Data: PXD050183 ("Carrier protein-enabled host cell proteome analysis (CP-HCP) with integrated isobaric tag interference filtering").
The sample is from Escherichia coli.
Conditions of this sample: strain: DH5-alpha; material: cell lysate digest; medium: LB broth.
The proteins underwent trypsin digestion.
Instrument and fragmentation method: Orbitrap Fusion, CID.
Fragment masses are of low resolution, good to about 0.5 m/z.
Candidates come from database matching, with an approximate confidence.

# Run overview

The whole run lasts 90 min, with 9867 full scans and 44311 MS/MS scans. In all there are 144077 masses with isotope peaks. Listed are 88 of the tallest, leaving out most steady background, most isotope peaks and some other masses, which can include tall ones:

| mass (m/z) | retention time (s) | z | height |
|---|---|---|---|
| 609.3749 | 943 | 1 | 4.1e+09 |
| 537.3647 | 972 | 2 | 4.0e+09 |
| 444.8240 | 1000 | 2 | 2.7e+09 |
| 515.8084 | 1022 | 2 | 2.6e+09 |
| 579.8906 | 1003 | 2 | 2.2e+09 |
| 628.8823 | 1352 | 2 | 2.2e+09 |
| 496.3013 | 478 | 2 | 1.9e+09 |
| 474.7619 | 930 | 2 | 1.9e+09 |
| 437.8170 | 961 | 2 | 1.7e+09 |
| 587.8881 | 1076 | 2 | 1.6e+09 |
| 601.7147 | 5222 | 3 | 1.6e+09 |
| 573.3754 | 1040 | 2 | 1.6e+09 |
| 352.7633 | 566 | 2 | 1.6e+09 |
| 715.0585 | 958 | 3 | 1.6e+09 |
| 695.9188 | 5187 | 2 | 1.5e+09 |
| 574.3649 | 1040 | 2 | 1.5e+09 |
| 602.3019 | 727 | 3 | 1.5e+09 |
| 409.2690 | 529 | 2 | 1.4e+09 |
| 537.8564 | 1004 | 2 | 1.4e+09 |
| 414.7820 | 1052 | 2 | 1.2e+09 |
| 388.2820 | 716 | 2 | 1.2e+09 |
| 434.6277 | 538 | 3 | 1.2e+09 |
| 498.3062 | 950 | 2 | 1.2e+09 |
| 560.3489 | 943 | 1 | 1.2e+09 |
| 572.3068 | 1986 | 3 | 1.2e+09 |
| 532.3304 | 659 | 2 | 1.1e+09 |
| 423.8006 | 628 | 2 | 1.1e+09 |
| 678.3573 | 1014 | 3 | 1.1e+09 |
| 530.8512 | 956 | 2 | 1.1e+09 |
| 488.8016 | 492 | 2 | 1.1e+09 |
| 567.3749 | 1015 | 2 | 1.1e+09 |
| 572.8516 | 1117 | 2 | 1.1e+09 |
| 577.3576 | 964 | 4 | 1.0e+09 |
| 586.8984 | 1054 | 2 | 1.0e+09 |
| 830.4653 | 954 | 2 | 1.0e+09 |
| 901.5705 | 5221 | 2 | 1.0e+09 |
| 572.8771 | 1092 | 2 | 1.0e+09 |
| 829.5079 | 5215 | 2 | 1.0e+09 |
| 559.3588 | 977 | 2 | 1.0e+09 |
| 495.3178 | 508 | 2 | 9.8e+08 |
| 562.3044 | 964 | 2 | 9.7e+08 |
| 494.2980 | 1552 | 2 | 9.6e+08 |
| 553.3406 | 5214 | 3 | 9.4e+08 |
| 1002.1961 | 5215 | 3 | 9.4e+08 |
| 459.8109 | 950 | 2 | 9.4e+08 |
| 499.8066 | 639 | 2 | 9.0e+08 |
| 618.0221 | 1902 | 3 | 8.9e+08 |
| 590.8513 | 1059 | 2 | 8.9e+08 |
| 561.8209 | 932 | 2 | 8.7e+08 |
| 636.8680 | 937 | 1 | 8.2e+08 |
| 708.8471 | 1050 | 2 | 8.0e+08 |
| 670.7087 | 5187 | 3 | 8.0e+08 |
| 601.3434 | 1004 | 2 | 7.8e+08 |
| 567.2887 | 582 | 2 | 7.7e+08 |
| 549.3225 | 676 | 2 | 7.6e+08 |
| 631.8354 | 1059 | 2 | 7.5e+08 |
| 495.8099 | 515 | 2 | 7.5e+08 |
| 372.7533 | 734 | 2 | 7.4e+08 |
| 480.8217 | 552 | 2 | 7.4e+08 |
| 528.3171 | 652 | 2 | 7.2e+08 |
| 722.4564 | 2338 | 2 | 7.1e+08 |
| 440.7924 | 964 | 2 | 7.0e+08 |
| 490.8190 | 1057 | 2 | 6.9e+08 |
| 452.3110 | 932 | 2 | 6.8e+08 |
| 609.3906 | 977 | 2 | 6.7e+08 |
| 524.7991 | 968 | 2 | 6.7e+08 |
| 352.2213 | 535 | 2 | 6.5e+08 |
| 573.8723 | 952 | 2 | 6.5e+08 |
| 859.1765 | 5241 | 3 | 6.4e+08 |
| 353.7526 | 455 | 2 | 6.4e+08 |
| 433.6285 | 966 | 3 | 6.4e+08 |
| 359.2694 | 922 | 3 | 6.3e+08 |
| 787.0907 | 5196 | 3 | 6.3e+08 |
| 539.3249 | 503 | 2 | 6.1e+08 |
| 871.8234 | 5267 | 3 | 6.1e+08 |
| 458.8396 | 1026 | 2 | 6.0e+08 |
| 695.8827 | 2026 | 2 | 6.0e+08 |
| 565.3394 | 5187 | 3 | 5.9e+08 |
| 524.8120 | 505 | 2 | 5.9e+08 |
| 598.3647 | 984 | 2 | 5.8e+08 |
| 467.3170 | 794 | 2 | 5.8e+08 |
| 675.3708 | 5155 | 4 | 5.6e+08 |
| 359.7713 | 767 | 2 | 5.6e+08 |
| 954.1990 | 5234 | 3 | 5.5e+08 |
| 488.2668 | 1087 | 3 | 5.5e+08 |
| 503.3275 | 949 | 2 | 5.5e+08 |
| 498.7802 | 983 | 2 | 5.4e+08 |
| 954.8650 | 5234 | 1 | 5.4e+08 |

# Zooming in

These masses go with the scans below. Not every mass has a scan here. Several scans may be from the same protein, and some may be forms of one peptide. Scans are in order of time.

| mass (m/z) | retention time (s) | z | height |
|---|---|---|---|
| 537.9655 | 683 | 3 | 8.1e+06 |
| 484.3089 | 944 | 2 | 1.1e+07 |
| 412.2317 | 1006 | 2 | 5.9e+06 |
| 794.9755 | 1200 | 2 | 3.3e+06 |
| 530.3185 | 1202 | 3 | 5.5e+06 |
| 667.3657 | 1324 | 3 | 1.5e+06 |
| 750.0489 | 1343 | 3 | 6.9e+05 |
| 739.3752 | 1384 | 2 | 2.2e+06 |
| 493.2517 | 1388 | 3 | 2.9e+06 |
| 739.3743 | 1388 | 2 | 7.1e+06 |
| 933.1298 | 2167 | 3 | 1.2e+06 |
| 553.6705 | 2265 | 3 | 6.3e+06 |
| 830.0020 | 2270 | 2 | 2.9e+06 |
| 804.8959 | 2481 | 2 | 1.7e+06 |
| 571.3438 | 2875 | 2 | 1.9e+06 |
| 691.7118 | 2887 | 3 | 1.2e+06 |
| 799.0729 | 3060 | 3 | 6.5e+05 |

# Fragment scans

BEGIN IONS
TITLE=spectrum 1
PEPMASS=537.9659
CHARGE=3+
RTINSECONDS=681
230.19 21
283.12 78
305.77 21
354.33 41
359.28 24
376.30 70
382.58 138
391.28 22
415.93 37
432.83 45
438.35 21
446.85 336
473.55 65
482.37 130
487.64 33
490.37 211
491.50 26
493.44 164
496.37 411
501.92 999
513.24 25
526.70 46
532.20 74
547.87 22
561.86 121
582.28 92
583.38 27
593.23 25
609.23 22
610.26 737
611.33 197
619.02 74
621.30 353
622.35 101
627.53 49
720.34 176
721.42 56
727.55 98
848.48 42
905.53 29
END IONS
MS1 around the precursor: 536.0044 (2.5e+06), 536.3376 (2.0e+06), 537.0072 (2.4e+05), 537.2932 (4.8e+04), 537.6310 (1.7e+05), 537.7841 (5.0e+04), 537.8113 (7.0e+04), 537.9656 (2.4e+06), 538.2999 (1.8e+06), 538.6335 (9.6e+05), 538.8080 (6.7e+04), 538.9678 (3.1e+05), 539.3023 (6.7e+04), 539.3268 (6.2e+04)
Suggested sequence: (+229.16)-ENHPGQVMNK(+229.16) - 99%
Protein: tRNA (cytidine/uridine-2'-O-)-methyltransferase TrmJ (trmJ, Q8XA83)
Peaks accounted for: 376.30 (y1), 490.37 (y2), 621.30 (y3), 720.34 (y4), 848.48 (y5), 905.53 (y6), 501.92 (y7++), 627.53 (y9++), 610.26 (b3), 305.77 (b3++), 354.33 (b4++), 382.58 (b5++), 446.85 (b6++), 496.37 (b7++), 561.86 (b8++), 493.44 (y7-NH3++), 593.23 (b3-NH3), 582.28 (a3), 491.50 (y2 isotope), 611.33 (b3 isotope), 622.35 (y3 isotope), 721.42 (y4 isotope)

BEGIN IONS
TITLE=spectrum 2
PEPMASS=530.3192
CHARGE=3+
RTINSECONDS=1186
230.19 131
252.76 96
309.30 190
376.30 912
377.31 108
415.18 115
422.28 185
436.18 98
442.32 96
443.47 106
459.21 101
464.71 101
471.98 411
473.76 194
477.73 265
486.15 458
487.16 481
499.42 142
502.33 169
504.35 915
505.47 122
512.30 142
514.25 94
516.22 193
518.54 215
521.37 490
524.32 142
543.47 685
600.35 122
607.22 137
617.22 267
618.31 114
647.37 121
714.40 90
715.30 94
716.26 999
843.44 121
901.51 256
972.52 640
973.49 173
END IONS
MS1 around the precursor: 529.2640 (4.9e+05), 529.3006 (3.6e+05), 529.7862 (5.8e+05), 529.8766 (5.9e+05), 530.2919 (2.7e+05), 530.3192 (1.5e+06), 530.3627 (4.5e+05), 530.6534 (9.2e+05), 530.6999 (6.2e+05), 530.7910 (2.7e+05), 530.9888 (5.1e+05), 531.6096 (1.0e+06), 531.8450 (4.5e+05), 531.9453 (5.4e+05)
Suggested sequence: (+229.16)-VGLTNEELQK(+229.16) - 99%
Protein: tRNA (cytidine/uridine-2'-O-)-methyltransferase TrmJ (trmJ, Q8XA83)
Peaks accounted for: 376.30 (y1), 504.35 (y2), 252.76 (y2++), 309.30 (y3++), 499.42 (b3), 600.35 (b4), 714.40 (b5), 843.44 (b6), 422.28 (b6++), 972.52 (b7), 487.16 (b7++), 543.47 (b8++), 607.22 (b9++), 477.73 (b7-H2O++), 524.32 (p-H2O+++), 377.31 (y1 isotope), 505.47 (y2 isotope), 973.49 (b7 isotope)

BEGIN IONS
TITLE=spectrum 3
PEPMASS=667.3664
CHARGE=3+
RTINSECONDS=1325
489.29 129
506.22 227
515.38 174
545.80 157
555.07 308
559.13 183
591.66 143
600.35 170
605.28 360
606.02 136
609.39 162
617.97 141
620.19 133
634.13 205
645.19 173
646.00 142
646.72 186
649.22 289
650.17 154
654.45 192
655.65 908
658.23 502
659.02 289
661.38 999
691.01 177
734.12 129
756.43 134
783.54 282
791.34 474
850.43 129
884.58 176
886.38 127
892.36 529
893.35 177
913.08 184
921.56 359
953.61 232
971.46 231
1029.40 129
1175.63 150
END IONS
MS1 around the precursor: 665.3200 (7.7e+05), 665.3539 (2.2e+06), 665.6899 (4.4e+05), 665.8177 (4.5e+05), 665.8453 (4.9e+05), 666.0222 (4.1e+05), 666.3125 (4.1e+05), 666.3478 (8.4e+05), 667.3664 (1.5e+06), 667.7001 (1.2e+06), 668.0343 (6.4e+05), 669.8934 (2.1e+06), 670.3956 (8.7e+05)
Suggested sequence: (+229.16)-IVLVETSHTGNMGSVAR - 99%
Protein: tRNA (cytidine/uridine-2'-O-)-methyltransferase TrmJ (trmJ, Q8XA83)
Peaks accounted for: 489.29 (y5), 620.19 (y6), 791.34 (y8), 892.36 (y9), 1029.40 (y10), 515.38 (y10++), 609.39 (y12++), 654.45 (b4), 783.54 (b5), 884.58 (b6), 971.46 (b7), 555.07 (b8++), 605.28 (b9++), 634.13 (b10++), 691.01 (b11++), 756.43 (b12++), 506.22 (y10-H2O++), 953.61 (b7-H2O), 545.80 (b8-H2O++), 661.38 (p-H2O+++), 893.35 (y9 isotope)

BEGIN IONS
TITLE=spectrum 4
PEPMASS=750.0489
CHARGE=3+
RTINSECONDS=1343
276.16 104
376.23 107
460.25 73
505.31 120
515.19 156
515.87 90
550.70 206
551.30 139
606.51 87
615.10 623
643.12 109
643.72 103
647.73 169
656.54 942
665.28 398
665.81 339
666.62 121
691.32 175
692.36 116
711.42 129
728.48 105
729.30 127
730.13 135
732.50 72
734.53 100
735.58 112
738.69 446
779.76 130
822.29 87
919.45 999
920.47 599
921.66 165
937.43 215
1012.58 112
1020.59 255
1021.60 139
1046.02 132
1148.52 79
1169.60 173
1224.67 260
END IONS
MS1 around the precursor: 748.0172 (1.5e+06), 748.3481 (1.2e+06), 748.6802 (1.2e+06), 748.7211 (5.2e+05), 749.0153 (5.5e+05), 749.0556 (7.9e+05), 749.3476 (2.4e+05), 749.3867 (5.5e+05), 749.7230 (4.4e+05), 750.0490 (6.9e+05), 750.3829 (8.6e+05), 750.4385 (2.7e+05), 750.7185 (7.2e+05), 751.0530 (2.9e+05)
Suggested sequence: (+229.16)-DAGTHGFNAQTPMWEK(+229.16) - 99%
Protein: UPF0304 protein YfbU (yfbU, Q8XCV1)
Peaks accounted for: 376.23 (y1), 505.31 (y2), 691.32 (y3), 822.29 (y4), 919.45 (y5), 460.25 (y5++), 1020.59 (y6), 1148.52 (y7), 711.42 (b5), 515.19 (b8++), 550.70 (b9++), 615.10 (b10++), 665.28 (b11++), 779.76 (b13++), 937.43 (b15++), 656.54 (b11-H2O++), 920.47 (y5 isotope), 1021.60 (y6 isotope)

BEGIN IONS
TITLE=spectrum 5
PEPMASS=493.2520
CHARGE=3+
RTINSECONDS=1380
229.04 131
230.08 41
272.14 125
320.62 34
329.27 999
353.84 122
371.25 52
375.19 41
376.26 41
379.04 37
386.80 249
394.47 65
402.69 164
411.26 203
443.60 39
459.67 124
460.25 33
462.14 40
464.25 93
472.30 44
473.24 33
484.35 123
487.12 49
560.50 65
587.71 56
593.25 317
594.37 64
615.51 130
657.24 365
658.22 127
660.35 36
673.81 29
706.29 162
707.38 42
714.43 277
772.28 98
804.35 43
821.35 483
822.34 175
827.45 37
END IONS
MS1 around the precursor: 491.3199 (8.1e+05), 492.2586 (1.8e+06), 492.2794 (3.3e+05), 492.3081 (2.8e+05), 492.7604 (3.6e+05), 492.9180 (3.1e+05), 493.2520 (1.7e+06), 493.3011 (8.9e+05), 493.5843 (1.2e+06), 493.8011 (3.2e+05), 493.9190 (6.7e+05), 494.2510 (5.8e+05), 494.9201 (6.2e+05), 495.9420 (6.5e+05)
Suggested sequence: (+229.16)-MTMLDPANAER - 99%
Protein: UPF0304 protein YfbU (yfbU, Q8XCV1)
Peaks accounted for: 375.19 (y3), 657.24 (y6), 329.27 (y6++), 772.28 (y7), 386.80 (y7++), 462.14 (b2), 593.25 (b3), 706.29 (b4), 353.84 (b4++), 821.35 (b5), 411.26 (b5++), 459.67 (b6++), 587.71 (b9++), 402.69 (b5-H2O++ or b5-NH3++), 594.37 (b3 isotope), 658.22 (y6 isotope), 707.38 (b4 isotope), 822.34 (b5 isotope)

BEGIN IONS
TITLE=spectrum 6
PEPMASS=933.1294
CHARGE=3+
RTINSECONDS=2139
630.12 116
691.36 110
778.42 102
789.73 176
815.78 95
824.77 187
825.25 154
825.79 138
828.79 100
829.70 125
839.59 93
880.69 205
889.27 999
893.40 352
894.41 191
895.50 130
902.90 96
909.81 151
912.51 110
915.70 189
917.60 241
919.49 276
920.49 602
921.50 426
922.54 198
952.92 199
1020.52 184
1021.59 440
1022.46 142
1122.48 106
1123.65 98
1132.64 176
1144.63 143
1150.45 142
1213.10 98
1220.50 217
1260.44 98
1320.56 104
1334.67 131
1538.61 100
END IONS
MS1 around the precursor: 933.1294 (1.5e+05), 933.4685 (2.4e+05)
Against scan 4, this peptide measures about 549.24 Da heavier. The peaks in common include scan 4's y3, y5 and y6. Moved by the same mass, divided by the ion's charge: scan 4's b8++ to 789.73 (b12++ here), b9++ to 825.25 (b13++ here).
Suggested sequence: (+229.16)-YTHFDAGTHGFN(+0.98)AQTPMWEK(+229.16) - 50% / (+229.16)-YTHFDAGTHGFNAQ(+0.98)TPMWEK(+229.16) - 30% / (+229.16)-YTHFDAGTHGFNAQTPMWEK(+229.16) with an M+1 precursor - 10%
Protein: UPF0304 protein YfbU (yfbU, Q8XCV1)
Peaks accounted for (first sequence): 691.36 (y3), 919.49 (y5), 1020.52 (y6), 1334.67 (y9), 1538.61 (y11), 917.60 (y14++), 952.92 (y15++), 778.42 (b4), 893.40 (b5), 1021.59 (b7), 1122.48 (b8), 789.73 (b12++), 825.25 (b13++), 889.27 (y13++ or b14++), 894.41 (b5 isotope), 1022.46 (b7 isotope)

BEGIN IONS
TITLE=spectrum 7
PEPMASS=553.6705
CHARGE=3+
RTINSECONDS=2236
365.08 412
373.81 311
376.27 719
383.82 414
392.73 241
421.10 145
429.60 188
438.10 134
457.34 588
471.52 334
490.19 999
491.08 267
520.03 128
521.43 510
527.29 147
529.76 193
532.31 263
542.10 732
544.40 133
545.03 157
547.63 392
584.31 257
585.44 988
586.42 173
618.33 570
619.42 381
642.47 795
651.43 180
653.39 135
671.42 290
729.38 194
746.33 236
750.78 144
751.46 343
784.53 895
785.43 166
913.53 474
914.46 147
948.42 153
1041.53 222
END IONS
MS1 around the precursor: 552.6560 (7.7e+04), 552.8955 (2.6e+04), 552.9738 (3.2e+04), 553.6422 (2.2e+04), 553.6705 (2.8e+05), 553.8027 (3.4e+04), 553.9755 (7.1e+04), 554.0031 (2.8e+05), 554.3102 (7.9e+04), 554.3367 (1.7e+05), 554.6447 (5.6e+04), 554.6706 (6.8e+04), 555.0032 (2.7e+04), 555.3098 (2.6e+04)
Suggested sequence: (+229.16)-GILASIEQQNK(+229.16) - 99%
Protein: tRNA (cytidine/uridine-2'-O-)-methyltransferase TrmJ (trmJ, Q8XA83)
Peaks accounted for: 376.27 (y1), 490.19 (y2), 618.33 (y3), 746.33 (y4), 373.81 (y4++), 438.10 (y5++), 584.31 (b4), 671.42 (b5), 784.53 (b6), 392.73 (b6++), 913.53 (b7), 457.34 (b7++), 1041.53 (b8), 521.43 (b8++), 585.44 (b9++), 642.47 (b10++), 729.38 (y4-NH3), 653.39 (b5-H2O), 383.82 (b6-H2O++), 529.76 (y7-NH3++ or y7-H2O++), 547.63 (p-H2O+++), 491.08 (y2 isotope), 785.43 (b6 isotope), 914.46 (b7 isotope)

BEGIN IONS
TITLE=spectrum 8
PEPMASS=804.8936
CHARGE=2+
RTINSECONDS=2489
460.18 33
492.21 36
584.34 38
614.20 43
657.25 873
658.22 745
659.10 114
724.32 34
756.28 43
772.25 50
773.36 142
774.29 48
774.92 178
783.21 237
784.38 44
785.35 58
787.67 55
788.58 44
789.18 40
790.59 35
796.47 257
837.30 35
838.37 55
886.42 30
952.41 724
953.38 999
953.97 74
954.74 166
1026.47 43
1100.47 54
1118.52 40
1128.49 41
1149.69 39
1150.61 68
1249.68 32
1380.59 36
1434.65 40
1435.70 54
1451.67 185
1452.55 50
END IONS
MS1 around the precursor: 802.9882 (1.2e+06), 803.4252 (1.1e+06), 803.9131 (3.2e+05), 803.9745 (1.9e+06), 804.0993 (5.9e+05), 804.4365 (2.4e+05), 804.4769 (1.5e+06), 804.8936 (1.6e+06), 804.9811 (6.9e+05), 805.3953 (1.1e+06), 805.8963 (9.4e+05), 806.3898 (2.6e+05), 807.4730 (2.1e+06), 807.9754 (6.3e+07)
Compared with scan 5, the neutral mass is about 131.04 Da heavier. The peaks in common include scan 5's y6 and y7. Moved by the same mass: that scan's b3 to 724.32 (b4 here), b4 to 837.30 (b5 here), b5 to 952.41 (b6 here).
Suggested sequence: (+229.16)-MMTMLDPANAER - 90%
Protein: UPF0304 protein YfbU (yfbU, Q8XCV1)
Peaks accounted for: 657.25 (y6), 772.25 (y7), 492.21 (b2), 724.32 (b4), 837.30 (b5), 952.41 (b6), 1434.65 (b11), 1100.47 (y10-NH3)

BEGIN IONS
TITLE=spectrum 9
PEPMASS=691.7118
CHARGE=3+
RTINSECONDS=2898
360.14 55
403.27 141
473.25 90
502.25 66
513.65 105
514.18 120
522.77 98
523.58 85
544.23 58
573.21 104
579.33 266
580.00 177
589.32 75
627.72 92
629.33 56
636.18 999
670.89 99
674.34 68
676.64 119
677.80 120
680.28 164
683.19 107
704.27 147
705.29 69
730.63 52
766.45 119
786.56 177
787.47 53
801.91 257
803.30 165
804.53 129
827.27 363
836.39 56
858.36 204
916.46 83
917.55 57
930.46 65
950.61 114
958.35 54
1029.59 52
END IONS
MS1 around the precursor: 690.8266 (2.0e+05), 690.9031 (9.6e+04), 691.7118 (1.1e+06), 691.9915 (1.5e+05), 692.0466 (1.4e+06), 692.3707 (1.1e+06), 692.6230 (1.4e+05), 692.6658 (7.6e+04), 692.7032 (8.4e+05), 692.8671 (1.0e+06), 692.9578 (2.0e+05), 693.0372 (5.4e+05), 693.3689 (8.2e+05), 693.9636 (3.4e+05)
Suggested sequence: (+229.16)-GADGVTAGSVLLVDSVNNR - 99%
Protein: Penicillin-binding protein activator LpoB (lpoB, P0AB39)
Peaks accounted for: 403.27 (y3), 502.25 (y4), 589.32 (y5), 704.27 (y6), 803.30 (y7), 916.46 (y8), 1029.59 (y9), 629.33 (b5), 522.77 (b10++), 579.33 (b11++), 636.18 (b12++), 786.56 (b15++), 676.64 (b13-H2O++), 827.27 (b16-H2O++), 473.25 (b3 or b9++), 858.36 (b8 or y17++), 705.29 (y6 isotope), 917.55 (y8 isotope)

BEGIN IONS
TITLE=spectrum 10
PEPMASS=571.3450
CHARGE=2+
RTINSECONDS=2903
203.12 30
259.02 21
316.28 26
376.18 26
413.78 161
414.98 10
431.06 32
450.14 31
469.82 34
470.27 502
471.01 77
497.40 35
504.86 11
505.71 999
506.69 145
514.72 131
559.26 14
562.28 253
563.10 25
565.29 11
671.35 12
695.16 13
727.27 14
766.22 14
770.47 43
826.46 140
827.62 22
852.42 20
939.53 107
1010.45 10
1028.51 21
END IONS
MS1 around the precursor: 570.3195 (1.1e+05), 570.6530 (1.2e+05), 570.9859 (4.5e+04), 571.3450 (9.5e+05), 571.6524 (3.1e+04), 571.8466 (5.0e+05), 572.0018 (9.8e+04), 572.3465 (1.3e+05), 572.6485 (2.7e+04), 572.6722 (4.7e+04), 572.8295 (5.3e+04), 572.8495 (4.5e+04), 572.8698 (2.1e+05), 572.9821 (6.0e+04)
Suggested sequence: (+229.16)-GPSAANVIAL - 99%
Protein: Cold shock-like protein CspE (cspE, P0A974)
Peaks accounted for: 203.12 (y2), 316.28 (y3), 826.46 (b7), 939.53 (b8), 562.28 (p-H2O++), 827.62 (b7 isotope)

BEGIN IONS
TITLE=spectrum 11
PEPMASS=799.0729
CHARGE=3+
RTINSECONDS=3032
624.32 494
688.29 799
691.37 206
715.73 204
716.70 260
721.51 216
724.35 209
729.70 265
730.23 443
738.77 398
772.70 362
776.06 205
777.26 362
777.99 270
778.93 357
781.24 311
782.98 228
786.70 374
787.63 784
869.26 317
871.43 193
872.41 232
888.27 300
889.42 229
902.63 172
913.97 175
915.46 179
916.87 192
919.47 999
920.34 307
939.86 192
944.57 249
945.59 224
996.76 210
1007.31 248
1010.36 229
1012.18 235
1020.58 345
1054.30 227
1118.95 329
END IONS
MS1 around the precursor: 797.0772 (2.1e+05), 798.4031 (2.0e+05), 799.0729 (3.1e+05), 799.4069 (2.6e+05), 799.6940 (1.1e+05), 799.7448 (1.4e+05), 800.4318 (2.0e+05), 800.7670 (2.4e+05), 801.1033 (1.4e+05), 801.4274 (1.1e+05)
Against scan 4, this peptide measures about 147.07 Da heavier. The peaks in common include that scan's y3, y5 and y6. Shifted by that mass, divided by the ion's charge: scan 4's b9++ to 624.32 (b10++ here), b10++ to 688.29 (b11++ here), b11++ to 738.77 (b12++ here).
Suggested sequence: (+229.16)-FDAGTHGFNAQTPMWEK(+229.16) - 99%
Protein: UPF0304 protein YfbU (yfbU, Q8XCV1)
Peaks accounted for: 691.37 (y3), 919.47 (y5), 1020.58 (y6), 888.27 (y13++), 916.87 (y14++), 721.51 (b5), 915.46 (b7), 624.32 (b10++), 688.29 (b11++), 738.77 (b12++), 787.63 (b13++), 1010.36 (y16++ or b16++), 920.34 (y5 isotope)

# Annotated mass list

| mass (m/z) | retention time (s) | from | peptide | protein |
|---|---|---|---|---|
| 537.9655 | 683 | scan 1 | (+229.16)-ENHPGQVMNK(+229.16) | trmJ |
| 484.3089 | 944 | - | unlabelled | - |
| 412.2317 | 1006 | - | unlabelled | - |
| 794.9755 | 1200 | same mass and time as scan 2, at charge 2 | (+229.16)-VGLTNEELQK(+229.16) | trmJ |
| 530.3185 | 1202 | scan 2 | (+229.16)-VGLTNEELQK(+229.16) | trmJ |
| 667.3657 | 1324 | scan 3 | (+229.16)-IVLVETSHTGNMGSVAR | trmJ |
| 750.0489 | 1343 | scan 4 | (+229.16)-DAGTHGFNAQTPMWEK(+229.16) | yfbU |
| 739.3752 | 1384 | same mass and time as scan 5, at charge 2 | (+229.16)-MTMLDPANAER | yfbU |
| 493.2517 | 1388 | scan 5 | (+229.16)-MTMLDPANAER | yfbU |
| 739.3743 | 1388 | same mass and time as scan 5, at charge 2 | (+229.16)-MTMLDPANAER | yfbU |
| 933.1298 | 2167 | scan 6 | (+229.16)-YTHFDAGTHGFN(+0.98)AQTPMWEK(+229.16) (modification uncertain) | yfbU |
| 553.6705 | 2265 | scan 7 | (+229.16)-GILASIEQQNK(+229.16) | trmJ |
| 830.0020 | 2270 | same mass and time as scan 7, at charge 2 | (+229.16)-GILASIEQQNK(+229.16) | trmJ |
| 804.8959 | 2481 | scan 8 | (+229.16)-MMTMLDPANAER | yfbU |
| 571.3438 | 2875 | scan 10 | (+229.16)-GPSAANVIAL | cspE |
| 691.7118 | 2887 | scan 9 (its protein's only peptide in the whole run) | (+229.16)-GADGVTAGSVLLVDSVNNR | lpoB (rests on one peptide) |
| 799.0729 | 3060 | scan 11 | (+229.16)-FDAGTHGFNAQTPMWEK(+229.16) | yfbU |

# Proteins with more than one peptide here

- Scans 1, 2, 3 and 7: 4 peptides of tRNA (cytidine/uridine-2'-O-)-methyltransferase TrmJ (trmJ, Q8XA83). These scans cover residues 7-23, 118-127, 202-211 and 231-241 of its 245 residues.
- Scans 4, 5, 6, 8 and 11: 5 peptides of UPF0304 protein YfbU (yfbU, Q8XCV1). These scans cover residues 17-28 and 117-136 of its 164 residues.